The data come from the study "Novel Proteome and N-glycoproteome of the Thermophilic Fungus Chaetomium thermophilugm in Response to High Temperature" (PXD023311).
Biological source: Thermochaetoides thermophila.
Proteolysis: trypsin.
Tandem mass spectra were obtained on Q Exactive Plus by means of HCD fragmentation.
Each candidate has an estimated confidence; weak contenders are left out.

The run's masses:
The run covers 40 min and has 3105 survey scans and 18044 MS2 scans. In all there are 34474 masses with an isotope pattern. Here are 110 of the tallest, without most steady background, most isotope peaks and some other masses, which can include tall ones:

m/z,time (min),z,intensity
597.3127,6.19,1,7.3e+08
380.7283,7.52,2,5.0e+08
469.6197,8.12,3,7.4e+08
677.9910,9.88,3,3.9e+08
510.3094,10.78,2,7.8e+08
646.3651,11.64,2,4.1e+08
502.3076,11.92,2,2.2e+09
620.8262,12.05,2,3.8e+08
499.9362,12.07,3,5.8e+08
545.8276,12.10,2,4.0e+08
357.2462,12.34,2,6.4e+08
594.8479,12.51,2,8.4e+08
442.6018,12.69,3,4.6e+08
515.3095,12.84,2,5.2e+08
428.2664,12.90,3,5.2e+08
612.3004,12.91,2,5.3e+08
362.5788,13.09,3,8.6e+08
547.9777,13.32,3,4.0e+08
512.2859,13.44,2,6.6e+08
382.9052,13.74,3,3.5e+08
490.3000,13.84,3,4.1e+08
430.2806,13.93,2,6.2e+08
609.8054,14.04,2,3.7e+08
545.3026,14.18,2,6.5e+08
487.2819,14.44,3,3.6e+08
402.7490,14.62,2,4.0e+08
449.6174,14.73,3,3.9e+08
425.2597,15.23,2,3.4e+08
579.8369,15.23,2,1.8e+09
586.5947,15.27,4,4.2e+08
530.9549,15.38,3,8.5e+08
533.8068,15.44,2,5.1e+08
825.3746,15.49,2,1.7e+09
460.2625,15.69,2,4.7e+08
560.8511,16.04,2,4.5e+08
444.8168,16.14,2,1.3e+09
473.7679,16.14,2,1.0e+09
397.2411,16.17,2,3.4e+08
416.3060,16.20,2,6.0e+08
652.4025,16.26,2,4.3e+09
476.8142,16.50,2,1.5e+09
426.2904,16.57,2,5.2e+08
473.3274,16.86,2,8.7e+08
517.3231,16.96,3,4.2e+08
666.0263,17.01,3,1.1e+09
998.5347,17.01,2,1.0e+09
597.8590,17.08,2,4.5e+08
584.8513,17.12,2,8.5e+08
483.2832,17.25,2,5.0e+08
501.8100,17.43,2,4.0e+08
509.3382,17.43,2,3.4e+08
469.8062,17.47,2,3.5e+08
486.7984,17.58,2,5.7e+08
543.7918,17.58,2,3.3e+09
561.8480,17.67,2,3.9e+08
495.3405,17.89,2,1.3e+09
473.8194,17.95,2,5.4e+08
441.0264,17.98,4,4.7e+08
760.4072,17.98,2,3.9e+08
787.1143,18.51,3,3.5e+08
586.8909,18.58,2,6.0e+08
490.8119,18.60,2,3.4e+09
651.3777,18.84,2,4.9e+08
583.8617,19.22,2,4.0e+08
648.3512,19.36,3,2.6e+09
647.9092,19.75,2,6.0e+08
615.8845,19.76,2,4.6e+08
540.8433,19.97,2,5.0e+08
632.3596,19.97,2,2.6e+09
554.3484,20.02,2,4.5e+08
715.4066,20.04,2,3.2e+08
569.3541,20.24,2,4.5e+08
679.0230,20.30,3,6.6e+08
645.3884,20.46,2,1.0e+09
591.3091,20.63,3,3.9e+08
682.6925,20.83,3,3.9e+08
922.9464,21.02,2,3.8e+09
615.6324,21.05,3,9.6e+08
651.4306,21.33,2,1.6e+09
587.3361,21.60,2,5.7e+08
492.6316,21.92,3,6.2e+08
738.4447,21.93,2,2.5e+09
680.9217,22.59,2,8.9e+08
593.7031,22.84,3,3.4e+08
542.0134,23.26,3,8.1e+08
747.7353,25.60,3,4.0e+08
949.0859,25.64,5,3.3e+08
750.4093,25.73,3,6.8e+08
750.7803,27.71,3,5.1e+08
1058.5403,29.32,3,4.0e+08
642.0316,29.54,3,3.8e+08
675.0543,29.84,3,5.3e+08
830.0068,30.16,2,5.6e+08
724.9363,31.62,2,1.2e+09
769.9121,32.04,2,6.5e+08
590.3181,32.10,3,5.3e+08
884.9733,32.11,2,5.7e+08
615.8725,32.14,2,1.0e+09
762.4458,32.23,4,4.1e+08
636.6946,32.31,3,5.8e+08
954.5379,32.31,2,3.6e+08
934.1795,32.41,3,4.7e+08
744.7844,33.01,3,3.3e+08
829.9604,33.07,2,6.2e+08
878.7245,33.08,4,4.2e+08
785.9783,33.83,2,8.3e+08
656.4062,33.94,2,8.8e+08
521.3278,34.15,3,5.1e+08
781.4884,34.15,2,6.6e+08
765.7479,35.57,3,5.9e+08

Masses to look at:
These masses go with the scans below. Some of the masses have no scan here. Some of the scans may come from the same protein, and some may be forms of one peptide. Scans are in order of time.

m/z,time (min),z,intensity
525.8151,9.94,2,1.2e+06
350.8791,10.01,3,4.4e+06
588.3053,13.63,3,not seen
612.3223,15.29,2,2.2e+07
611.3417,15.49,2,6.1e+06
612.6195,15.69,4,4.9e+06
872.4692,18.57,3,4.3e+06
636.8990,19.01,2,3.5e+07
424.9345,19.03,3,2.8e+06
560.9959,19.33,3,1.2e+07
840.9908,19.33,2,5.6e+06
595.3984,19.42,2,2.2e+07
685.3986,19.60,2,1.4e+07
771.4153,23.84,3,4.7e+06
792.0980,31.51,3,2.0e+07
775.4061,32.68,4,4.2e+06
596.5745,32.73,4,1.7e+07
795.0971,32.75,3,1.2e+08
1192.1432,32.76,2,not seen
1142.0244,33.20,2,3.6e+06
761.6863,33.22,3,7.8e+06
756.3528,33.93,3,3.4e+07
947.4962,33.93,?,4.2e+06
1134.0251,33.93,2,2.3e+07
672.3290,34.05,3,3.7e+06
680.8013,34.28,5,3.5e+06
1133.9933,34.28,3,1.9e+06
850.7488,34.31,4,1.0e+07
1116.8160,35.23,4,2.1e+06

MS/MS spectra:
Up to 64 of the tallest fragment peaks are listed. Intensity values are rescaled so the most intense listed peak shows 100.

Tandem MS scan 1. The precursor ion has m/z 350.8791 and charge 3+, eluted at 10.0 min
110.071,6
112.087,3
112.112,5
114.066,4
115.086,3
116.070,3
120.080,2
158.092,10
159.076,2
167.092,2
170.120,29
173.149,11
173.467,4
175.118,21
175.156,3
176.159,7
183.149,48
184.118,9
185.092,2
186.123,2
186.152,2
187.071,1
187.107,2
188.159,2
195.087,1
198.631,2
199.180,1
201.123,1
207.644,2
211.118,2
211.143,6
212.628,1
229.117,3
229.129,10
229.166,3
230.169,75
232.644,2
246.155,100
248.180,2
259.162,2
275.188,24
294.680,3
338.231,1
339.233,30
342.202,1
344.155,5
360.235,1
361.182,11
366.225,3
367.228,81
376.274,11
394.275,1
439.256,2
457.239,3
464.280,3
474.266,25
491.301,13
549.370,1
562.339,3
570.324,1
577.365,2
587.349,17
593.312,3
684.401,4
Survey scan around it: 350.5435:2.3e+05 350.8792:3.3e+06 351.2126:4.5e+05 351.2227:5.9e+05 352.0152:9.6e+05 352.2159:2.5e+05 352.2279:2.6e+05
Suggested sequence: [TMT6plex]-HPILDAR
Confidence: high
Could also be: -
Protein: EKC/KEOPS complex subunit BUD32 (CTHT_0051010, G0SD98, Chaetomium thermophilum)
Peak identities: imm(H) (110.071) | imm(R-NH3) (112.087) | y1-NH3 (158.092) | DA-CO internal (159.076) | y1 (175.118) | PI-CO internal (183.149) | b1(2+) (184.118) | DA internal (187.071) | LD-CO internal (201.123) | PI internal (211.143) | LD internal (229.117) | y2-NH3 (229.129) | whole tag (230.169) | b2(2+) (232.644) | y2 (246.155) | a1 (339.233) | ILD internal (342.202) | y3-NH3 (344.155) | y3 (361.182) | b1 (367.228) | PILD internal (439.256) | y4-NH3 (457.239) | b2 (464.280) | y4 (474.266) | a3 (549.370) | y5-NH3 (570.324) | b3 (577.365) | y5 (587.349) | y6 (684.401)

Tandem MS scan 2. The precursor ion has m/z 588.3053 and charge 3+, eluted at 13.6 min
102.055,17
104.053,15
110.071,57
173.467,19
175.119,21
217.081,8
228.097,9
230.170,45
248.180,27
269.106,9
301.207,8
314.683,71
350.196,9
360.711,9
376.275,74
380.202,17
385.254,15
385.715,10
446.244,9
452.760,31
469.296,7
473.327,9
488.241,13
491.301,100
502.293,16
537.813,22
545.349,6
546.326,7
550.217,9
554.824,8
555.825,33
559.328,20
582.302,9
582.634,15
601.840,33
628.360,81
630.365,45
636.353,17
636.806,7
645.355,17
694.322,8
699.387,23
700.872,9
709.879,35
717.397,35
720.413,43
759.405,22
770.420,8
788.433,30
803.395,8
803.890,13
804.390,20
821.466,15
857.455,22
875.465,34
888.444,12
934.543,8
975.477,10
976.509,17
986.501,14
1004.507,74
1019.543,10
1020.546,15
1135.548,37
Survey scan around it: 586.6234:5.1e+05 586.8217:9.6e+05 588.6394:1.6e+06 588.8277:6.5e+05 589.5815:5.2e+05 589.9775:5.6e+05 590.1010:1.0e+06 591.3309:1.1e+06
Suggested sequence: [TMT6plex]-ESLASASEMHDK[TMT6plex]
Confidence: high
Could also be: -
Protein: trimethyllysine dioxygenase (CTHT_0067480, G0SGT3, Chaetomium thermophilum)
Peak identities: imm(E) (102.055) | imm(M) (104.053) | imm(H) (110.071) | SE internal (217.081) | whole tag (230.170) | MH internal (269.106) | y3(2+) (314.683) | y1 (376.275) | y4(2+) (380.202) | b2 (446.244) | y6(2+) (488.241) | y2 (491.301) | b3 (559.328) | p-H2O(3+) (582.302) | p-NH3(3+) (582.634) | y3 (628.360) | b4 (630.365) | b10(2+) (636.806) | b11(2+) (694.322) | b5-H2O (699.387) | b5 (717.397) | y4 (759.405) | b6-H2O (770.420) | b6 (788.433) | b7-H2O (857.455) | b7 (875.465) | y5 (888.444) | y6 (975.477) | a8 (976.509) | b8-H2O (986.501) | b8 (1004.507) | b9 (1135.548)

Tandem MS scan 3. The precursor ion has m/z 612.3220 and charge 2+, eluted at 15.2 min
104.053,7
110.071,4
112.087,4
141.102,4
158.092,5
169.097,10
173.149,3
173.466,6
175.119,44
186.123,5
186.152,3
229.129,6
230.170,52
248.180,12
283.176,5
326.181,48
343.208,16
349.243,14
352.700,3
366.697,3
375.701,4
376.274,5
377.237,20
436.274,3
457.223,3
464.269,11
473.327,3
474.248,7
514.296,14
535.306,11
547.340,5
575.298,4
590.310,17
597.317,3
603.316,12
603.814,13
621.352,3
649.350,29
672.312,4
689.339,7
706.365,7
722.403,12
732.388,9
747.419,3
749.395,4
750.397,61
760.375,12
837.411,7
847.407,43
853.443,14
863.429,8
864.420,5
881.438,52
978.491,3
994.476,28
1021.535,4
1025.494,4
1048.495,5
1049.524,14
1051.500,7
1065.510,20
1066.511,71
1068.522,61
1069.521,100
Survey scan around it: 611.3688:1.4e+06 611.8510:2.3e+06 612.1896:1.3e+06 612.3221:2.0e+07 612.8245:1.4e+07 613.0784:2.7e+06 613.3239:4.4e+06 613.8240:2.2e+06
Suggested sequence: [TMT6plex]-FSANTMPAR
Confidence: high
Could also be: -
Protein: very-long-chain enoyl-CoA reductase (CTHT_0001860, G0RZ65, Chaetomium thermophilum)
Peak identities: imm(M) (104.053) | imm(R-NH3) (112.087) | PA-CO internal (141.102) | y1-NH3 (158.092) | PA internal (169.097) | y1 (175.119) | y2-NH3 (229.129) | whole tag (230.170) | y3-NH3 (326.181) | y3 (343.208) | a1 (349.243) | b1 (377.237) | a2 (436.274) | y4-NH3 (457.223) | b2 (464.269) | y4 (474.248) | b3 (535.306) | y5 (575.298) | p-H2O(2+) (603.316) | p-NH3(2+) (603.814) | a4 (621.352) | b4 (649.350) | y6-NH3 (672.312) | y6 (689.339) | a5 (722.403) | b5-H2O (732.388) | b5 (750.397) | y7 (760.375) | y8 (847.407) | a6 (853.443) | b6-H2O (863.429) | b6 (881.438) | b7 (978.491) | a8 (1021.535) | b8 (1049.524)

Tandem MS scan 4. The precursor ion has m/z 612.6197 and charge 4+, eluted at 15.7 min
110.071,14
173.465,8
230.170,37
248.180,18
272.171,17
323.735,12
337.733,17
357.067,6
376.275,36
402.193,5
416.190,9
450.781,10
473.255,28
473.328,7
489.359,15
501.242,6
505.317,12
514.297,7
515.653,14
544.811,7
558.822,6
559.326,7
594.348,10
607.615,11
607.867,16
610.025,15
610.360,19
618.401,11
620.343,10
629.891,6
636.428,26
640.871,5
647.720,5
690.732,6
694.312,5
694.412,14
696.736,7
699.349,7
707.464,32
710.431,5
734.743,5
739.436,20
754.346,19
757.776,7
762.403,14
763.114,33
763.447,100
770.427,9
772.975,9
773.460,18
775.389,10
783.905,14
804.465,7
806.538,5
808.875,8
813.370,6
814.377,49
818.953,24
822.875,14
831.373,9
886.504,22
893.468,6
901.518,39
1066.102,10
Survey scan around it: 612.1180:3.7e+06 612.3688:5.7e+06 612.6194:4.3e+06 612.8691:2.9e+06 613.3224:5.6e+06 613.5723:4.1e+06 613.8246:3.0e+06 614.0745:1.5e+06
Suggested sequence: [TMT6plex]-SK[TMT6plex]PEGMVK[TMT6plex]PGEIEK[TMT6plex] via the M+2 peak
Confidence: high
Could also be: -
Protein: Sorting nexin MVP1 (CTHT_0072190, G0SFU7, Chaetomium thermophilum)
Peak identities: whole tag (230.170) | b2(2+) (337.733) | y1 (376.275) | b4(2+) (450.781) | y2 (505.317) | b8(3+) (515.653) | b6(2+) (544.811) | b7(2+) (594.348) | p-H2O(4+) (607.615) | p-NH3(4+) (607.867) | b11(3+) (610.025) | b11(3+) 13C (610.360) | y3 (618.401) | y7(2+) (629.891) | b12(3+) (647.720) | b13(3+) (690.732) | y13(3+) (710.431) | b8(2+) (772.975) | y10(2+) (773.460) | y5 (804.465) | y12(2+) (886.504) | y6 (901.518)

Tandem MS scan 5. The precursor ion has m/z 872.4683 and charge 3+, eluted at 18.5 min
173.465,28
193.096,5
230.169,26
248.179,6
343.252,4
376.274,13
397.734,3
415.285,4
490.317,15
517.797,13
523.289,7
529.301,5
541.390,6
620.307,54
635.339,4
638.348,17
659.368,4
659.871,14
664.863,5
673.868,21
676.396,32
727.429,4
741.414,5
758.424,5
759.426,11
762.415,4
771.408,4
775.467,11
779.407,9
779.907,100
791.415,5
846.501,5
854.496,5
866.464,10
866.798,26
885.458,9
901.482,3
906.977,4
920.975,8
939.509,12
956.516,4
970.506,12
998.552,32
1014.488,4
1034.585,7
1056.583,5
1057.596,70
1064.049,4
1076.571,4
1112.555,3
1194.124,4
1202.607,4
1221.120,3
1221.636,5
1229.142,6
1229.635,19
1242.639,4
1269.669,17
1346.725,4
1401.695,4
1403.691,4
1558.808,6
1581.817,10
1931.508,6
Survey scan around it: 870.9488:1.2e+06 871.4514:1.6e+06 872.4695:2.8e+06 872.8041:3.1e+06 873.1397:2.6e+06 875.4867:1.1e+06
Suggested sequence: [TMT6plex]-SSTN[Deamidated]GK[TMT6plex]PGSAPDPNAVWNK[TMT6plex]
Confidence: high
Could also be: -
Protein: Uncharacterized protein (CTHT_0039320, G0S3Y5, Chaetomium thermophilum)
Peak identities: whole tag (230.169) | y1 (376.274) | GK[TMT6plex] internal (415.285) | y2 (490.317) | b6(2+) (517.797) | y7(2+) (529.301) | b4 (620.307) | y9(2+) (635.339) | b9(2+) (638.348) | y3-NH3 (659.368) | b10-H2O(2+) (664.863) | b10(2+) (673.868) | y3 (676.396) | y4 (775.467) | b12(2+) (779.907) | y13(2+) (791.415) | y5 (846.501) | p-H2O(3+) (866.464) | p-NH3(3+) (866.798) | b14(2+) (885.458) | b15(2+) (920.975) | b16(2+) (970.506) | y15(2+) (998.552) | b6 (1034.585) | y7 (1057.596) | y9 (1269.669) | b10 (1346.725) | b12 (1558.808) | y13 (1581.817)

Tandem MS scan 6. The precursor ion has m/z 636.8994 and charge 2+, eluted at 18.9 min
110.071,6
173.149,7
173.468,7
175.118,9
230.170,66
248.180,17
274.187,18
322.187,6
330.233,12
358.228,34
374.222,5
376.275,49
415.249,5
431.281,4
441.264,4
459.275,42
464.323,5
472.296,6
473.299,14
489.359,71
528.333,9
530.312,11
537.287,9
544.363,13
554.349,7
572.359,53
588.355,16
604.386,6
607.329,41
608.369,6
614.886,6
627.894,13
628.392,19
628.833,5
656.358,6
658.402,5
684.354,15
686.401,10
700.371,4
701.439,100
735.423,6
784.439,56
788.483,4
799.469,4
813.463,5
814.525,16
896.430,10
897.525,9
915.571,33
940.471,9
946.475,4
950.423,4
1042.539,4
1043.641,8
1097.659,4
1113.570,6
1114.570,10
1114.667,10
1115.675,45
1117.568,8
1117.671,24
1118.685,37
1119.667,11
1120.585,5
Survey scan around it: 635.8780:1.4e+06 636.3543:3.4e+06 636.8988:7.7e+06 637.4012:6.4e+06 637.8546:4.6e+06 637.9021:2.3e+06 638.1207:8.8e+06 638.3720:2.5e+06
Suggested sequence: [TMT6plex]-QTLPDIK[TMT6plex]
Confidence: high
Could also be: -
Protein: Vacuolar protein sorting-associated protein 1 (CTHT_0061810, G0SFF0, Chaetomium thermophilum)
Peak identities: whole tag (230.170) | a1 (330.233) | b1 (358.228) | y1 (376.275) | a2 (431.281) | b2-H2O (441.264) | b2 (459.275) | y2 (489.359) | a3 (544.363) | b3-H2O (554.349) | b3 (572.359) | y3 (604.386) | p-H2O(2+) (627.894) | p-NH3(2+) (628.392) | y4 (701.439) | b5 (784.439) | y5 (814.525) | b6 (897.525) | y6 (915.571)

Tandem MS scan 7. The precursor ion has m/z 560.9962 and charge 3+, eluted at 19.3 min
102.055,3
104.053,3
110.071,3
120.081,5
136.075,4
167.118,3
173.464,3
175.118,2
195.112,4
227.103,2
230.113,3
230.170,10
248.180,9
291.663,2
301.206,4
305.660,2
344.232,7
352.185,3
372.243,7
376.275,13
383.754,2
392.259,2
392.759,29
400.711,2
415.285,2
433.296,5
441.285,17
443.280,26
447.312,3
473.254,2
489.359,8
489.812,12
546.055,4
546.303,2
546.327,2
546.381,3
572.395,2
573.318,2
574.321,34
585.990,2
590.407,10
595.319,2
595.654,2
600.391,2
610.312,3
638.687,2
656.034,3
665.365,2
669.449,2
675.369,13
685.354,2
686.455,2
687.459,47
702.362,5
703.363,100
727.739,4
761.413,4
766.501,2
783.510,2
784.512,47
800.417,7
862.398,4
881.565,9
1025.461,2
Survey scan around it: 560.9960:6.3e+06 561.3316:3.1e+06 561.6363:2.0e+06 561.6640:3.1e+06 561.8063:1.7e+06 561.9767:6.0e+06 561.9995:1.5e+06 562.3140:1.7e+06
Suggested sequence: [TMT6plex]-AAAMEPPPPTLK[TMT6plex]
Confidence: high
Could also be: -
Protein: Vacuolar protein sorting-associated protein 1 (CTHT_0061810, G0SFF0, Chaetomium thermophilum)
Peak identities: imm(E) (102.055) | imm(M) (104.053) | PP-CO internal (167.118) | PP internal (195.112) | EP internal (227.103) | whole tag (230.170) | b1 (301.206) | y4(2+) (344.232) | b2 (372.243) | y1 (376.275) | y5-H2O(2+) (383.754) | y5(2+) (392.759) | a3 (415.285) | y6(2+) (441.285) | b3 (443.280) | y2 (489.359) | y7(2+) (489.812) | a4 (546.327) | y3-H2O (572.395) | b4 (574.321) | y3 (590.407) | y4-H2O (669.449) | a5 (675.369) | b5-H2O (685.354) | y4 (687.459) | b5 (703.363) | y5-H2O (766.501) | y5 (784.512) | b6 (800.417) | y6 (881.565)

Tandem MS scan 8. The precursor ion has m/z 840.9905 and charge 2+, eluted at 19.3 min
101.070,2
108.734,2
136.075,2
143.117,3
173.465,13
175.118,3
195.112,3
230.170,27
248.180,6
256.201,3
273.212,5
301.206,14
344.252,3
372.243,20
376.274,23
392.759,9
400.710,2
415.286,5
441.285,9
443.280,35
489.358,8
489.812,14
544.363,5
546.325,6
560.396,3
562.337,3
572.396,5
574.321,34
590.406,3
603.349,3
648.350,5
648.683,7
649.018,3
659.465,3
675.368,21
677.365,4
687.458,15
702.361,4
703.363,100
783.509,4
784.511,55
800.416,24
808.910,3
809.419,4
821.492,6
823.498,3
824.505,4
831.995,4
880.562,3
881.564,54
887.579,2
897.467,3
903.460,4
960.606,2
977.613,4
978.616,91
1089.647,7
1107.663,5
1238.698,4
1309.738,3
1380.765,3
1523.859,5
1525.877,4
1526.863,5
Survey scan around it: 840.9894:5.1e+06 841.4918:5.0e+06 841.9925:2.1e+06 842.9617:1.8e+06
Same neutral mass as scan 7, at another charge and at about the same time. The peaks in common include scan 7's y1, y2, y3, y4, y5, y6, y6(2+) and y7(2+).
Suggested sequence: [TMT6plex]-AAAMEPPPPTLK[TMT6plex]
Confidence: high
Could also be: -
Protein: Vacuolar protein sorting-associated protein 1 (CTHT_0061810, G0SFF0, Chaetomium thermophilum)
Peak identities: PP internal (195.112) | whole tag (230.170) | a1 (273.212) | b1 (301.206) | a2 (344.252) | b2 (372.243) | y1 (376.274) | a3 (415.286) | y6(2+) (441.285) | b3 (443.280) | y2 (489.358) | y7(2+) (489.812) | a4 (546.325) | y3-H2O (572.396) | b4 (574.321) | y3 (590.406) | PPPPTL internal (603.349) | a5 (675.368) | y4 (687.458) | b5 (703.363) | y5 (784.511) | b6 (800.416) | y6 (881.564) | b7 (897.467) | y7-H2O (960.606) | y7 (978.616) | y8-H2O (1089.647) | y8 (1107.663) | y9 (1238.698) | y10 (1309.738) | y11 (1380.765)

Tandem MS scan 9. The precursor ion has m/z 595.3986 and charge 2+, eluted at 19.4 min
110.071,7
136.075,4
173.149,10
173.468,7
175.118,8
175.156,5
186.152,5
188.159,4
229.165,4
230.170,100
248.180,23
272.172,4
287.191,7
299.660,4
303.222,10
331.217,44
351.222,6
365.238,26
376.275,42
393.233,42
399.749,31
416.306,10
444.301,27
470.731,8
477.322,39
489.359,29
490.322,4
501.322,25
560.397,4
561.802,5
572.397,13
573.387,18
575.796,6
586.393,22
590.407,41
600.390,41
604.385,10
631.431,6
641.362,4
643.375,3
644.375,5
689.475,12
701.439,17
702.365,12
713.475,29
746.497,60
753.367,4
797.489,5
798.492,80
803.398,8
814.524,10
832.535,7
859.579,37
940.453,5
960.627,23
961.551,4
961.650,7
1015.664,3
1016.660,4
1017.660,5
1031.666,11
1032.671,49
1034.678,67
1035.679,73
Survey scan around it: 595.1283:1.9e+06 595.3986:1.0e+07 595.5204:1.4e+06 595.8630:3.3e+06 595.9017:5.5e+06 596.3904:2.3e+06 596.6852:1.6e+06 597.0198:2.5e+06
Suggested sequence: [TMT6plex]-TIGVLTK[TMT6plex]
Confidence: fairly high
Could also be: [TMT6plex]-TIGVITK[TMT6plex], very low
Protein: Vacuolar protein sorting-associated protein 1 (CTHT_0061810, G0SFF0, Chaetomium thermophilum)
Peak identities for the first candidate: whole tag (230.170) | a1 (303.222) | b1 (331.217) | y5-NH3(2+) (365.238) | y1 (376.275) | a2 (416.306) | b2 (444.301) | y2 (477.322) | b3 (501.322) | y3-H2O (572.397) | p-H2O(2+) (586.393) | y3 (590.407) | b4 (600.390) | y4 (689.475) | b5 (713.475) | y5 (746.497) | b6 (814.524) | y6 (859.579)

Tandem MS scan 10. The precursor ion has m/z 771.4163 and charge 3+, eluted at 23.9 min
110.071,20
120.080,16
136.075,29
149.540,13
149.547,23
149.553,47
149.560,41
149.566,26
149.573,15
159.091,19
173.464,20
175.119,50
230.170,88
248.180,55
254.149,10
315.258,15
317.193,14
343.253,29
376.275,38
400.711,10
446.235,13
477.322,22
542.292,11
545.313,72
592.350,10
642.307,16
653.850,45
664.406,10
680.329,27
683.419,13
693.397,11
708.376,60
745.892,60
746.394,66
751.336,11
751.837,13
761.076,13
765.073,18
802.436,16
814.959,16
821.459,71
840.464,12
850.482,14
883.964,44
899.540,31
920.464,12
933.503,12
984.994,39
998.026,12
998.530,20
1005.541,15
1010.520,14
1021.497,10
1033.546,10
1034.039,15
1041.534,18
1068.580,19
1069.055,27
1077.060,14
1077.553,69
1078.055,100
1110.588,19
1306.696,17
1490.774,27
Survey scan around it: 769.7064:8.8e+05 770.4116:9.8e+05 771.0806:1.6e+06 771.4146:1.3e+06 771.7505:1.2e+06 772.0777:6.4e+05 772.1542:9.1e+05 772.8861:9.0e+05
Suggested sequence: [TMT6plex]-LSDYLPSPYK[TMT6plex]NEEAAR via the M+1 peak
Confidence: high
Could also be: -
Protein: quinol--cytochrome-c reductase (CTHT_0059510, G0SES2, Chaetomium thermophilum)
Peak identities: imm(Y) (136.075) | y1 (175.119) | whole tag (230.170) | a1 (315.258) | y3 (317.193) | b1 (343.253) | y4 (446.235) | b3 (545.313) | y9(2+) (653.850) | b4 (708.376) | y11(2+) (745.892) | y11(2+) 13C (746.394) | p-H2O(3+) (765.073) | y12(2+) (802.436) | b5 (821.459) | y13(2+) (883.964) | b12(2+) (933.503) | y15(2+) (984.994) | b13(2+) (998.026) | b13(2+) 13C (998.530) | b7 (1005.541) | b14(2+) (1033.546) | b14(2+) 13C (1034.039) | b15(2+) (1069.055) | y9 (1306.696) | y11 (1490.774)

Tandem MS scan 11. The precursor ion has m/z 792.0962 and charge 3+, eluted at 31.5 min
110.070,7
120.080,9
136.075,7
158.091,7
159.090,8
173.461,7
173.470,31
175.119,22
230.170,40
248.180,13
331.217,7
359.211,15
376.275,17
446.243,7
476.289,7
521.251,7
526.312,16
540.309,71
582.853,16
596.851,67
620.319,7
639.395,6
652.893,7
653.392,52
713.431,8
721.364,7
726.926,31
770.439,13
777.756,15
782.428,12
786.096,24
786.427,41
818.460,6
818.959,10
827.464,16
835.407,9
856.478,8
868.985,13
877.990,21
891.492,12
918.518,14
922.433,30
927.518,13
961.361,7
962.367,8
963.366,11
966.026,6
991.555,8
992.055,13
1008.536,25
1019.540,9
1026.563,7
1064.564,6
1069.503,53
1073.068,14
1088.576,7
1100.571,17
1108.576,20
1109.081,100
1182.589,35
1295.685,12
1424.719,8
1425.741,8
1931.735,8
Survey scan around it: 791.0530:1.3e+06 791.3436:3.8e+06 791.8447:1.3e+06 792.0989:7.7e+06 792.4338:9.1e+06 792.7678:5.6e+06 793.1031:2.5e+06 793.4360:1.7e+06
Suggested sequence: [TMT6plex]-ESFK[TMT6plex]EIIFSNTVQSMR
Confidence: high
Could also be: -
Protein: Uncharacterized protein (CTHT_0022920, G0S4I2, Chaetomium thermophilum)
Peak identities: imm(F) (120.080) | y1-NH3 (158.091) | y1 (175.119) | whole tag (230.170) | a1 (331.217) | b1 (359.211) | b2 (446.243) | y4 (521.251) | b5(2+) (540.309) | b6(2+) (596.851) | y5 (620.319) | b7(2+) (653.392) | y6 (721.364) | b8(2+) (726.926) | b9(2+) (770.439) | p-H2O(3+) (786.096) | p-NH3(3+) (786.427) | b10-H2O(2+) (818.460) | b10-NH3(2+) (818.959) | b10(2+) (827.464) | y7 (835.407) | b11-H2O(2+) (868.985) | b11(2+) (877.990) | y13(2+) (891.492) | b12-H2O(2+) (918.518) | y8 (922.433) | b12(2+) (927.518) | b13(2+) (991.555) | b13(2+) 13C (992.055) | y15(2+) (1008.536) | b14-NH3(2+) (1026.563) | y9 (1069.503) | b15(2+) (1100.571) | y10 (1182.589) | y11 (1295.685) | y12 (1424.719)

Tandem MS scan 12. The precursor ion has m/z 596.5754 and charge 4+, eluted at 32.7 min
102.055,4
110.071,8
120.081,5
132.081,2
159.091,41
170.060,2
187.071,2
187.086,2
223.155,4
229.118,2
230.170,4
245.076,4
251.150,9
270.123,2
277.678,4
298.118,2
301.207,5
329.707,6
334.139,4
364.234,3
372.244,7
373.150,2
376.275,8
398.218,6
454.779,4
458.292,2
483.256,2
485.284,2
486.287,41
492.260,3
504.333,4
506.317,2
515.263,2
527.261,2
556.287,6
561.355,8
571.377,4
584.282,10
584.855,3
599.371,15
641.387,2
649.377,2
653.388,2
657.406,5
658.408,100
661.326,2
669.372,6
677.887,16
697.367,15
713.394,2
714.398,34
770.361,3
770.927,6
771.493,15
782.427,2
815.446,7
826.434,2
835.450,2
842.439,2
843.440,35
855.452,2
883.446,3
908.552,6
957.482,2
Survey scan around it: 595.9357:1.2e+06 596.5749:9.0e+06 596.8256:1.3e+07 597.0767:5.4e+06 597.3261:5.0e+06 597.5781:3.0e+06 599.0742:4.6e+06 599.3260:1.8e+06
Suggested sequence: [TMT6plex]-AANLDEWGEFLHLPGQK[TMT6plex]
Confidence: high
Could also be: -
Protein: Vacuolar protein sorting-associated protein 1 (CTHT_0061810, G0SFF0, Chaetomium thermophilum)
Peak identities: imm(E) (102.055) | imm(H) (110.071) | imm(F) (120.081) | imm(W) (159.091) | GE internal (187.071) | LH-CO internal (223.155) | LD internal (229.118) | whole tag (230.170) | DE internal (245.076) | LH internal (251.150) | b1 (301.207) | y4(2+) (329.707) | GEF internal (334.139) | LHL internal (364.234) | b2 (372.244) | EWG internal (373.150) | y1 (376.275) | FLH internal (398.218) | y6(2+) (454.779) | a3 (458.292) | b3 (486.287) | y2 (504.333) | EFLH internal (527.261) | y3 (561.355) | a4 (571.377) | y8(2+) (584.855) | b4 (599.371) | y4-NH3 (641.387) | y9(2+) (649.377) | y4 (658.408) | y10-NH3(2+) (669.372) | y10(2+) (677.887) | b5-NH3 (697.367) | b5 (714.398) | y11(2+) (770.927) | y5 (771.493) | a6 (815.446) | y12(2+) (835.450) | b6 (843.440) | y6 (908.552)

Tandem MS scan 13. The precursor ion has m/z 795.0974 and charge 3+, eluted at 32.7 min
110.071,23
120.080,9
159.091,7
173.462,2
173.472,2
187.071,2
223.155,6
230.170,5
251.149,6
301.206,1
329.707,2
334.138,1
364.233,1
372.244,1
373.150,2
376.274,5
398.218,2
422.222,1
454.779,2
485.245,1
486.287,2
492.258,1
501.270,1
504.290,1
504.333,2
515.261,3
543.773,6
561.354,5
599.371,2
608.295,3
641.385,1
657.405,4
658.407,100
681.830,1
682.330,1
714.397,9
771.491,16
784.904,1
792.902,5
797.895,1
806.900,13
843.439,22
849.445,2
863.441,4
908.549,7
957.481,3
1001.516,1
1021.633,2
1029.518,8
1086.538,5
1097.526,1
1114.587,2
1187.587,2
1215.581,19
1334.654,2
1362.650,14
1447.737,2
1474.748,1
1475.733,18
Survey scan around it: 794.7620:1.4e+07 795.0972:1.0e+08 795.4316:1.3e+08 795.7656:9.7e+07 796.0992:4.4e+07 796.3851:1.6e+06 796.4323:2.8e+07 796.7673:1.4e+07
The same neutral mass as scan 12, at another charge and at about the same time. Shared peaks include scan 12's y1, y2, y3, y4, y4(2+), y5, y6 and y6(2+).
Suggested sequence: [TMT6plex]-AANLDEWGEFLHLPGQK[TMT6plex]
Confidence: high
Could also be: -
Protein: Vacuolar protein sorting-associated protein 1 (CTHT_0061810, G0SFF0, Chaetomium thermophilum)
Peak identities: imm(H) (110.071) | imm(F) (120.080) | imm(W) (159.091) | GE internal (187.071) | LH-CO internal (223.155) | whole tag (230.170) | LH internal (251.149) | b1 (301.206) | y4(2+) (329.707) | GEF internal (334.138) | LHL internal (364.233) | b2 (372.244) | EWG internal (373.150) | y1 (376.274) | FLH internal (398.218) | y6(2+) (454.779) | b3 (486.287) | y2 (504.333) | y3 (561.354) | b4 (599.371) | y4-NH3 (641.385) | y4 (658.407) | b5 (714.397) | y5 (771.491) | b12-H2O(2+) (797.895) | b12(2+) (806.900) | b6 (843.439) | b13(2+) (863.441) | y6 (908.549) | a7 (1001.516) | y7 (1021.633) | b7 (1029.518) | b8 (1086.538) | a9 (1187.587) | b9 (1215.581) | a10 (1334.654) | b10 (1362.650) | a11 (1447.737) | b11 (1475.733)

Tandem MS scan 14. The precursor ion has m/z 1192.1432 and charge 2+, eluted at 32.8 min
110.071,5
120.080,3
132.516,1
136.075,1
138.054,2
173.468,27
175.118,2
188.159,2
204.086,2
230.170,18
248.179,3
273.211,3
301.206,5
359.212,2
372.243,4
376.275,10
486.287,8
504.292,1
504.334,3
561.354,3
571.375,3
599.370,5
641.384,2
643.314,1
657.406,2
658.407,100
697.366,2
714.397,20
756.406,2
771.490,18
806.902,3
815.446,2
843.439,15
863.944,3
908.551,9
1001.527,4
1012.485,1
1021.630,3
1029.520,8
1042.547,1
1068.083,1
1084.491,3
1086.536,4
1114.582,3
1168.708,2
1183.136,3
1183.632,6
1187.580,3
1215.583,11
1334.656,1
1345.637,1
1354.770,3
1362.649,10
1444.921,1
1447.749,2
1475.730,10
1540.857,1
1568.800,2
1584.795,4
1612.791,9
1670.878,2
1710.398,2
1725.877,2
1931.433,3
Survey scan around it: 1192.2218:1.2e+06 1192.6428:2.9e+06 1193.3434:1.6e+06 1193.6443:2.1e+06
The same neutral mass as scan 12, in a different charge state and at about the same time. Shared peaks include scan 12's b5, b6, y1, y2, y3, y4, y5 and y6.
Suggested sequence: [TMT6plex]-AANLDEWGEFLHLPGQK[TMT6plex]
Confidence: high
Could also be: -
Protein: Vacuolar protein sorting-associated protein 1 (CTHT_0061810, G0SFF0, Chaetomium thermophilum)
Peak identities: imm(H) (110.071) | imm(F) (120.080) | whole tag (230.170) | a1 (273.211) | b1 (301.206) | b2 (372.243) | y1 (376.275) | b3 (486.287) | y2 (504.334) | y3 (561.354) | a4 (571.375) | b4 (599.370) | y4-NH3 (641.384) | y4 (658.407) | b5-NH3 (697.366) | b5 (714.397) | y5 (771.490) | b12(2+) (806.902) | a6 (815.446) | b6 (843.439) | y6 (908.551) | a7 (1001.527) | b7-NH3 (1012.485) | y7 (1021.630) | b7 (1029.520) | b8 (1086.536) | y8 (1168.708) | p-H2O(2+) (1183.136) | p-NH3(2+) (1183.632) | a9 (1187.580) | b9 (1215.583) | a10 (1334.656) | y10 (1354.770) | b10 (1362.649) | b11 (1475.730) | y11 (1540.857) | a12 (1584.795) | b12 (1612.791) | b13 (1725.877)

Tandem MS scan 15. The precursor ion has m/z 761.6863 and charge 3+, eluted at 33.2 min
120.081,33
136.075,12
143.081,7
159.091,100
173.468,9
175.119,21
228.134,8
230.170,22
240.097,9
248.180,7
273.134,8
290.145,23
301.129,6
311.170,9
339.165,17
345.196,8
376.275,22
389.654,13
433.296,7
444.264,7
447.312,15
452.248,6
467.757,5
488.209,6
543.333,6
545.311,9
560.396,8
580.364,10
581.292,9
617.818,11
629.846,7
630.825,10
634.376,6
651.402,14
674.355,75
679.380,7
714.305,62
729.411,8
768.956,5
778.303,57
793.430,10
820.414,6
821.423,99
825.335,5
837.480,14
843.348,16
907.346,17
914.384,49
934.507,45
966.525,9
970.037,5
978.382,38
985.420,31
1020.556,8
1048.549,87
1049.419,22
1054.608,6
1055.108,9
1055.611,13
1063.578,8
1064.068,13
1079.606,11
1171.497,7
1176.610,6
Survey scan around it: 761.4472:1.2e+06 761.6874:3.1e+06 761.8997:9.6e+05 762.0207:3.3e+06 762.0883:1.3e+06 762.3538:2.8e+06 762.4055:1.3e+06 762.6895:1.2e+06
Suggested sequence: [TMT6plex]-DVTEFLNWAAEPEM[Oxidation]DDR
Confidence: high
Could also be: -
Protein: quinol--cytochrome-c reductase (CTHT_0059510, G0SES2, Chaetomium thermophilum)
Peak identities: imm(F) (120.081) | AA internal (143.081) | imm(W) (159.091) | y1 (175.119) | LN internal (228.134) | whole tag (230.170) | NW-CO internal (273.134) | y2 (290.145) | NW internal (301.129) | b1 (345.196) | y6(2+) (389.654) | b2 (444.264) | y4-CH4SO (488.209) | b3 (545.311) | b4 (674.355) | y6-CH4SO (714.305) | y6 (778.303) | a5 (793.430) | b5 (821.423) | y7-CH4SO (843.348) | y7 (907.346) | y8-CH4SO (914.384) | b6 (934.507) | y8 (978.382) | y9-CH4SO (985.420) | a7 (1020.556) | b7 (1048.549) | y9 (1049.419) | y10-CH4SO (1171.497)

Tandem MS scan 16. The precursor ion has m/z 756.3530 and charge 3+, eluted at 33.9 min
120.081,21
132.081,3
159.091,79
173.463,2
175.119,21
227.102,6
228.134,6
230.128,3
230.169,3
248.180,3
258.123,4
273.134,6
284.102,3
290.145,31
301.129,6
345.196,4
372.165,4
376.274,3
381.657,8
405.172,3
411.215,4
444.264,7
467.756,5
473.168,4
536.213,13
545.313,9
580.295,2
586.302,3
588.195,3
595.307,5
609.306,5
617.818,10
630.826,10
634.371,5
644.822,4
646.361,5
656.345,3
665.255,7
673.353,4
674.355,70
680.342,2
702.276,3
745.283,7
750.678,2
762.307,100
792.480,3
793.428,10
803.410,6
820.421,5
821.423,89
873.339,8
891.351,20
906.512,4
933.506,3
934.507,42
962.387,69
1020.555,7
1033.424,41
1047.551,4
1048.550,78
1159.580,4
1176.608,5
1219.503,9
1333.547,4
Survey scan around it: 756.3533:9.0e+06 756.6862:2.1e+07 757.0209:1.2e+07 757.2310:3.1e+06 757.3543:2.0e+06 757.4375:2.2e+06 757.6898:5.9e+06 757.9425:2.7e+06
Compared with scan 15, the neutral mass is about 16.00 Da lighter. Shared peaks include that scan's b2, b3, b4, b5, b6, b7, y1 and y2. Shifted by that mass, divided by the ion's charge: scan 15's y6 to 762.307, y6(2+) to 381.657, y7 to 891.351, y8 to 962.387, y9 to 1033.424.
Suggested sequence: [TMT6plex]-DVTEFLNWAAEPEMDDR
Confidence: high
Could also be: -
Protein: quinol--cytochrome-c reductase (CTHT_0059510, G0SES2, Chaetomium thermophilum)
Peak identities: imm(F) (120.081) | imm(W) (159.091) | y1 (175.119) | EP internal (227.102) | LN internal (228.134) | WA-CO internal (230.128) | whole tag (230.169) | WA internal (258.123) | NW-CO internal (273.134) | y2 (290.145) | NW internal (301.129) | b1 (345.196) | NWA internal (372.165) | y6(2+) (381.657) | y3 (405.172) | b2 (444.264) | PEMD internal (473.168) | y4 (536.213) | b3 (545.313) | PEMDD internal (588.195) | a4 (646.361) | b4-H2O (656.345) | y5 (665.255) | b4 (674.355) | y6-NH3 (745.283) | p-NH3(3+) (750.678) | y6 (762.307) | a5 (793.428) | b5-H2O (803.410) | b5 (821.423) | y7-H2O (873.339) | y7 (891.351) | a6 (906.512) | b6 (934.507) | y8 (962.387) | a7 (1020.555) | y9 (1033.424) | b7 (1048.550) | y10 (1219.503) | y11 (1333.547)

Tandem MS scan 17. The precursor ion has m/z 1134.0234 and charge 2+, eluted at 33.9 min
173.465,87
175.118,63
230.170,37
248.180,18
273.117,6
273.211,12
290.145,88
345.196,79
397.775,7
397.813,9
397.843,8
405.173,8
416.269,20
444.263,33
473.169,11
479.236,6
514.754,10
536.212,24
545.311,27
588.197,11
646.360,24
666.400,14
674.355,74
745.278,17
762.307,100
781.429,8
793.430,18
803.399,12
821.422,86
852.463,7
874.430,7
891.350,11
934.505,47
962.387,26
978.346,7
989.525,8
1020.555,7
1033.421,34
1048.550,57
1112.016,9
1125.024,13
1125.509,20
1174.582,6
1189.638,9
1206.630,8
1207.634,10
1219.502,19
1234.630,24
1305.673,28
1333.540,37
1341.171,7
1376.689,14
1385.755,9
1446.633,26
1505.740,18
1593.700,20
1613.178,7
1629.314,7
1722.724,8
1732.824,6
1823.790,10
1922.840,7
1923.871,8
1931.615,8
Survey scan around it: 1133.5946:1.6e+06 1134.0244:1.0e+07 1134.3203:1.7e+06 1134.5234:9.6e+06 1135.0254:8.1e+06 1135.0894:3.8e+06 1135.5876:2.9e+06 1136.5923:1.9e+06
Same neutral mass as scan 16, in a different charge state and at about the same time. The peaks in common include that scan's y3, y4, y6, y7, y8, y9, y10 and y11.
Suggested sequence: [TMT6plex]-DVTEFLNWAAEPEMDDR
Confidence: high
Could also be: -
Protein: quinol--cytochrome-c reductase (CTHT_0059510, G0SES2, Chaetomium thermophilum)
Peak identities: y1 (175.118) | whole tag (230.170) | y2-NH3 (273.117) | y2 (290.145) | b1 (345.196) | y3 (405.173) | a2 (416.269) | b2 (444.263) | PEMD internal (473.169) | y4 (536.212) | b3 (545.311) | PEMDD internal (588.197) | a4 (646.360) | b4 (674.355) | y6-NH3 (745.278) | y6 (762.307) | a5 (793.430) | b5 (821.422) | y7 (891.350) | b6 (934.505) | y8 (962.387) | a7 (1020.555) | y9 (1033.421) | b7 (1048.550) | p-H2O(2+) (1125.024) | p-NH3(2+) (1125.509) | a8 (1206.630) | a8 13C (1207.634) | y10 (1219.502) | b8 (1234.630) | b9 (1305.673) | y11 (1333.540) | b10 (1376.689) | y12 (1446.633) | b11 (1505.740) | y13 (1593.700) | y14 (1722.724) | y15 (1823.790) | y16 (1922.840)

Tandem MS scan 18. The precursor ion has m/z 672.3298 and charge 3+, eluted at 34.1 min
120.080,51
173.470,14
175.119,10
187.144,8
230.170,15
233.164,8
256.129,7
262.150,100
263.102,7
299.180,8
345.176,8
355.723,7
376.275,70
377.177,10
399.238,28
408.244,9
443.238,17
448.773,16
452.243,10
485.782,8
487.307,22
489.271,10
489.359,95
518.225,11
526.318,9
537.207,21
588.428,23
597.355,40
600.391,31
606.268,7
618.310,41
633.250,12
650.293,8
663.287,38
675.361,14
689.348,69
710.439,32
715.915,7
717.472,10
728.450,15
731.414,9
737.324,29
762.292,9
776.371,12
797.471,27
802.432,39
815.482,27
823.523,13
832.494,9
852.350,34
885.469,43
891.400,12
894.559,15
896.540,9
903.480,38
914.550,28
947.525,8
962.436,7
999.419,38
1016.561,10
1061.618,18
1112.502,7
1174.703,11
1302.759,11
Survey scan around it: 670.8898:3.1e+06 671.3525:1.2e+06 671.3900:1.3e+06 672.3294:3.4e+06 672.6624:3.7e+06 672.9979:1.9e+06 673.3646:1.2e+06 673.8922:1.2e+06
Suggested sequence: [TMT6plex]-MQEALTLFDSIC[Carbamidomethyl]N[Deamidated]SR
Confidence: high
Could also be: -
Protein: Uncharacterized protein (CTHT_0022920, G0S4I2, Chaetomium thermophilum)
Peak identities: imm(F) (120.080) | y1 (175.119) | whole tag (230.170) | y2 (262.150) | FD internal (263.102) | y3 (377.177) | b2 (489.271) | y4 (537.207) | b3 (618.310) | y5 (650.293) | b4 (689.348) | y6 (737.324) | b5 (802.432) | y7 (852.350) | b6-H2O (885.469) | b6 (903.480) | y8 (999.419) | b7 (1016.561) | y9 (1112.502)

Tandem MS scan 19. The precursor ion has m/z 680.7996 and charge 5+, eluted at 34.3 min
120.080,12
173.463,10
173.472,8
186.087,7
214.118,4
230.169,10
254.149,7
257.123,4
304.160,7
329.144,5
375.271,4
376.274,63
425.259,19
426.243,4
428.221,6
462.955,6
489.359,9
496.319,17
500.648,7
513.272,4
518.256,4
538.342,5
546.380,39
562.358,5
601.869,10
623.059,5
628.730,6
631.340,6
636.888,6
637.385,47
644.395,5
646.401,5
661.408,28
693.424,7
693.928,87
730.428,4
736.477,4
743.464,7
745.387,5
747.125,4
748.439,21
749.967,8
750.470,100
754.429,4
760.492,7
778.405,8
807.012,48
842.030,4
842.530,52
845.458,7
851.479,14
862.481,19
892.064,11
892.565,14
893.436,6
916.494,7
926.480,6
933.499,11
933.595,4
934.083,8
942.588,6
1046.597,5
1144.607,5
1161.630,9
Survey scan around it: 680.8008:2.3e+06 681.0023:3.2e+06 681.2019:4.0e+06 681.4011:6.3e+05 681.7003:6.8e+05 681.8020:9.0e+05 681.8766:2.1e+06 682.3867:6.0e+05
Suggested sequence: [TMT6plex]-YIQK[TMT6plex]PNAIILAVTAANVDLANSDGLK[TMT6plex]
Confidence: high
Could also be: -
Protein: Vacuolar protein sorting-associated protein 1 (CTHT_0061810, G0SFF0, Chaetomium thermophilum)
Peak identities: NA internal (186.087) | NV internal (214.118) | whole tag (230.169) | AAN internal (257.123) | NVD internal (329.144) | y1 (376.274) | y2 (489.359) | b4(2+) (496.319) | y3 (546.380) | b6(2+) (601.869) | b7(2+) (637.385) | y4 (661.408) | b8(2+) (693.928) | y5-H2O (730.428) | y5 (748.439) | b9(2+) (750.470) | b10(2+) (807.012) | b11(2+) (842.530) | y6-NH3 (845.458) | y6 (862.481) | b12(2+) (892.064) | b12(2+) 13C (892.565) | y7-NH3 (916.494) | b13-NH3(2+) (934.083) | b13(2+) (942.588) | y8 (1046.597) | y9-NH3 (1144.607) | y9 (1161.630)

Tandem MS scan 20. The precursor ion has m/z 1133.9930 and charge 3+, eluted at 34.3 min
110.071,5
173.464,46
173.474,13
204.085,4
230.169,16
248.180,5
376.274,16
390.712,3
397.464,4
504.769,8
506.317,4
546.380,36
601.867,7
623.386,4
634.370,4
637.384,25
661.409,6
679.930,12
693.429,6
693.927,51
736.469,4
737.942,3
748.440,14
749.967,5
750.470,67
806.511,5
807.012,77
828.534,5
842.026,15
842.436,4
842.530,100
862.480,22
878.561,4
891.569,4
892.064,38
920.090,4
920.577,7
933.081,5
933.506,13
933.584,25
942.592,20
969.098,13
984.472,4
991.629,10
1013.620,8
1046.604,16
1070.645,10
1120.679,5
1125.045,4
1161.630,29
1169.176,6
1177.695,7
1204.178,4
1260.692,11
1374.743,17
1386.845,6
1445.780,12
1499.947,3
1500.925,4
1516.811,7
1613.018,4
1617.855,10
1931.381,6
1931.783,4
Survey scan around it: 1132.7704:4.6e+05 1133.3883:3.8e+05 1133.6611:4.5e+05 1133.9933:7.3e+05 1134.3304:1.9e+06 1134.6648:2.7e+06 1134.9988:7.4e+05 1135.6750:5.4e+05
Same neutral mass as scan 19, in a different charge state and at about the same time. Shared peaks include scan 19's b13(2+), y1, y3, y4, y5, y6, y8 and y9.
Suggested sequence: [TMT6plex]-YIQK[TMT6plex]PNAIILAVTAANVDLANSDGLK[TMT6plex]
Confidence: high
Could also be: -
Protein: Vacuolar protein sorting-associated protein 1 (CTHT_0061810, G0SFF0, Chaetomium thermophilum)
Peak identities: whole tag (230.169) | y1 (376.274) | b2 (506.317) | y3 (546.380) | b6(2+) (601.867) | b3 (634.370) | b7(2+) (637.384) | y4 (661.409) | b8(2+) (693.927) | y5 (748.440) | b9(2+) (750.470) | b10(2+) (807.012) | b11(2+) (842.530) | y6 (862.480) | b12(2+) (892.064) | y7 (933.506) | b13-H2O(2+) (933.584) | b13(2+) (942.592) | b14-H2O(2+) (969.098) | b4 (991.629) | b15(2+) (1013.620) | y8 (1046.604) | b16(2+) (1070.645) | y9 (1161.630) | b18-NH3(2+) (1169.176) | b18(2+) (1177.695) | y10 (1260.692) | y11 (1374.743) | b8 (1386.845) | y12 (1445.780) | b9 (1499.947) | y13 (1516.811) | b10 (1613.018) | y14 (1617.855)

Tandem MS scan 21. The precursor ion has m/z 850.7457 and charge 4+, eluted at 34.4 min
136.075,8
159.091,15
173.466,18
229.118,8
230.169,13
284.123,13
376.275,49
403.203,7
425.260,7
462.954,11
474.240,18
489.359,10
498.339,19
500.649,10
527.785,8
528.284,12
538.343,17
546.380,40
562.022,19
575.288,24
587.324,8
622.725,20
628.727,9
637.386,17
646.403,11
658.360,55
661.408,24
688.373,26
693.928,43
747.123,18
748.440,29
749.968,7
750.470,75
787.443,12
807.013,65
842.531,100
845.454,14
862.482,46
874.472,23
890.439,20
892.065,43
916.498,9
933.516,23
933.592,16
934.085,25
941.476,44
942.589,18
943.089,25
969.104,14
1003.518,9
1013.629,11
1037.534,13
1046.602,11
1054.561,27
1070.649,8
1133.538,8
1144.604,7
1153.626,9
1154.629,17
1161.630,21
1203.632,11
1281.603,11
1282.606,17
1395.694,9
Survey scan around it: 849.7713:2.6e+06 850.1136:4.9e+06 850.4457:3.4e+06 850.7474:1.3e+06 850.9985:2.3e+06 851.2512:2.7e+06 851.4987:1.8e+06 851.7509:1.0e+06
The same neutral mass as scan 20, at another charge and at about the same time. Shared peaks include that scan's y1, y3, y4, y5, y6, y7, y8 and y9.
Suggested sequence: [TMT6plex]-YIQK[TMT6plex]PNAIILAVTAANVDLANSDGLK[TMT6plex]
Confidence: high
Could also be: -
Protein: Vacuolar protein sorting-associated protein 1 (CTHT_0061810, G0SFF0, Chaetomium thermophilum)
Peak identities: imm(Y) (136.075) | DL internal (229.118) | whole tag (230.169) | y1 (376.275) | y2 (489.359) | y3 (546.380) | b7(2+) (637.386) | y4 (661.408) | b8(2+) (693.928) | y5 (748.440) | b9(2+) (750.470) | b10(2+) (807.013) | b11(2+) (842.531) | y6-NH3 (845.454) | y6 (862.482) | b12(2+) (892.065) | y7-NH3 (916.498) | y7 (933.516) | b13-H2O(2+) (933.592) | b13-H2O(2+) 13C (934.085) | b13(2+) (942.589) | b13(2+) 13C (943.089) | b14-H2O(2+) (969.104) | b15(2+) (1013.629) | y8 (1046.602) | b16(2+) (1070.649) | y9-NH3 (1144.604) | y9 (1161.630)

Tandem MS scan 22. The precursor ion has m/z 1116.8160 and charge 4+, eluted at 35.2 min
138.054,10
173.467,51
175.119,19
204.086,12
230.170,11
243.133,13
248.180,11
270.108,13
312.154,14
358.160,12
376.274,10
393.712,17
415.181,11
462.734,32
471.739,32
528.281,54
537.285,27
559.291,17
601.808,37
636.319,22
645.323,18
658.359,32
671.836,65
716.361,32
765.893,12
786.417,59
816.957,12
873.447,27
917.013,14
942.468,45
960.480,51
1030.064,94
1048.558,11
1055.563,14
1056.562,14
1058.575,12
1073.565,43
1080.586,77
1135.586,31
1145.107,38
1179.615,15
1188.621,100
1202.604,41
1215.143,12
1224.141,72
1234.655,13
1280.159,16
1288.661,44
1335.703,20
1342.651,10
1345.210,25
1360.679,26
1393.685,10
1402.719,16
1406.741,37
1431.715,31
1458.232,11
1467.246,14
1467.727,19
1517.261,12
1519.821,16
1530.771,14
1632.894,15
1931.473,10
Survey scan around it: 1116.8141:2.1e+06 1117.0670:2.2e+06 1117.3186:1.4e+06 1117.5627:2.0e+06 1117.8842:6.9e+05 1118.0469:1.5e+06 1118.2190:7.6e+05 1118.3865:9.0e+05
Suggested sequence: unknown

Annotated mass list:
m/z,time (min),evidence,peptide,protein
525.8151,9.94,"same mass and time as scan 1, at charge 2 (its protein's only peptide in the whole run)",[TMT6plex]-HPILDAR,EKC/KEOPS complex subunit BUD32 (G0SD98) (rests on one peptide)
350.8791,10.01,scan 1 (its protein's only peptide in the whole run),[TMT6plex]-HPILDAR,EKC/KEOPS complex subunit BUD32 (G0SD98) (rests on one peptide)
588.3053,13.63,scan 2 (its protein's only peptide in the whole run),[TMT6plex]-ESLASASEMHDK[TMT6plex],trimethyllysine dioxygenase (G0SGT3) (rests on one peptide)
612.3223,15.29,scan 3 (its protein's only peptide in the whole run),[TMT6plex]-FSANTMPAR,very-long-chain enoyl-CoA reductase (G0RZ65) (rests on one peptide)
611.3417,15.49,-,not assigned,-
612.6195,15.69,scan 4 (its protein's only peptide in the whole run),[TMT6plex]-SK[TMT6plex]PEGMVK[TMT6plex]PGEIEK[TMT6plex] via the M+2 peak,Sorting nexin MVP1 (G0SFU7) (rests on one peptide)
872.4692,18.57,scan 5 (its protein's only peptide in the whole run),[TMT6plex]-SSTN[Deamidated]GK[TMT6plex]PGSAPDPNAVWNK[TMT6plex],Uncharacterized protein (G0S3Y5) (rests on one peptide)
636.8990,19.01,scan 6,[TMT6plex]-QTLPDIK[TMT6plex],Vacuolar protein sorting-associated protein 1 (G0SFF0)
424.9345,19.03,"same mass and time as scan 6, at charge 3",[TMT6plex]-QTLPDIK[TMT6plex],Vacuolar protein sorting-associated protein 1 (G0SFF0)
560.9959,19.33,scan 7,[TMT6plex]-AAAMEPPPPTLK[TMT6plex],Vacuolar protein sorting-associated protein 1 (G0SFF0)
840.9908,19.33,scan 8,[TMT6plex]-AAAMEPPPPTLK[TMT6plex],Vacuolar protein sorting-associated protein 1 (G0SFF0)
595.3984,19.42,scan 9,[TMT6plex]-TIGVLTK[TMT6plex],Vacuolar protein sorting-associated protein 1 (G0SFF0)
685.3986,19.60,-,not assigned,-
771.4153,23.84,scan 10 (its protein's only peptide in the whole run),[TMT6plex]-LSDYLPSPYK[TMT6plex]NEEAAR via the M+1 peak,quinol--cytochrome-c reductase (G0SES2) (rests on one peptide)
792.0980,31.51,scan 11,[TMT6plex]-ESFK[TMT6plex]EIIFSNTVQSMR,Uncharacterized protein (G0S4I2)
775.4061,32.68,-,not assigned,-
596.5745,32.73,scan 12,[TMT6plex]-AANLDEWGEFLHLPGQK[TMT6plex],Vacuolar protein sorting-associated protein 1 (G0SFF0)
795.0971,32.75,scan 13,[TMT6plex]-AANLDEWGEFLHLPGQK[TMT6plex],Vacuolar protein sorting-associated protein 1 (G0SFF0)
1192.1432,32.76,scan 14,[TMT6plex]-AANLDEWGEFLHLPGQK[TMT6plex],Vacuolar protein sorting-associated protein 1 (G0SFF0)
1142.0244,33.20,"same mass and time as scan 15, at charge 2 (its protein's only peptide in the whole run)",[TMT6plex]-DVTEFLNWAAEPEM[Oxidation]DDR,quinol--cytochrome-c reductase (G0SES2) (rests on one peptide)
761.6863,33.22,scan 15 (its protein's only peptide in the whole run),[TMT6plex]-DVTEFLNWAAEPEM[Oxidation]DDR,quinol--cytochrome-c reductase (G0SES2) (rests on one peptide)
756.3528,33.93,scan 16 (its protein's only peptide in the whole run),[TMT6plex]-DVTEFLNWAAEPEMDDR,quinol--cytochrome-c reductase (G0SES2) (rests on one peptide)
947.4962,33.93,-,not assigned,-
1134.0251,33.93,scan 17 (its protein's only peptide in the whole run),[TMT6plex]-DVTEFLNWAAEPEMDDR,quinol--cytochrome-c reductase (G0SES2) (rests on one peptide)
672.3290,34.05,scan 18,[TMT6plex]-MQEALTLFDSIC[Carbamidomethyl]N[Deamidated]SR,Uncharacterized protein (G0S4I2)
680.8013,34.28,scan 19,[TMT6plex]-YIQK[TMT6plex]PNAIILAVTAANVDLANSDGLK[TMT6plex],Vacuolar protein sorting-associated protein 1 (G0SFF0)
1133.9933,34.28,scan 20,[TMT6plex]-YIQK[TMT6plex]PNAIILAVTAANVDLANSDGLK[TMT6plex],Vacuolar protein sorting-associated protein 1 (G0SFF0)
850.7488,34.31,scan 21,[TMT6plex]-YIQK[TMT6plex]PNAIILAVTAANVDLANSDGLK[TMT6plex],Vacuolar protein sorting-associated protein 1 (G0SFF0)
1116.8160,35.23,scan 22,not assigned,-

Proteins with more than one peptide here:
- Scans 6, 7, 8, 9, 12, 13, 14, 19, 20 and 21: 5 peptides of Vacuolar protein sorting-associated protein 1 (CTHT_0061810, G0SFF0, Chaetomium thermophilum). These scans cover residues 108-124, 197-222, 234-240, 325-331 and 587-598 of its 698 residues.
- Scans 10, 15, 16 and 17: 2 peptides of quinol--cytochrome-c reductase (CTHT_0059510, G0SES2, Chaetomium thermophilum). These scans cover residues 161-176 and 260-276 of its 324 residues.
- Scans 11 and 18: 2 peptides of Uncharacterized protein (CTHT_0022920, G0S4I2, Chaetomium thermophilum). These scans cover residues 67-82 and 243-257 of its 353 residues.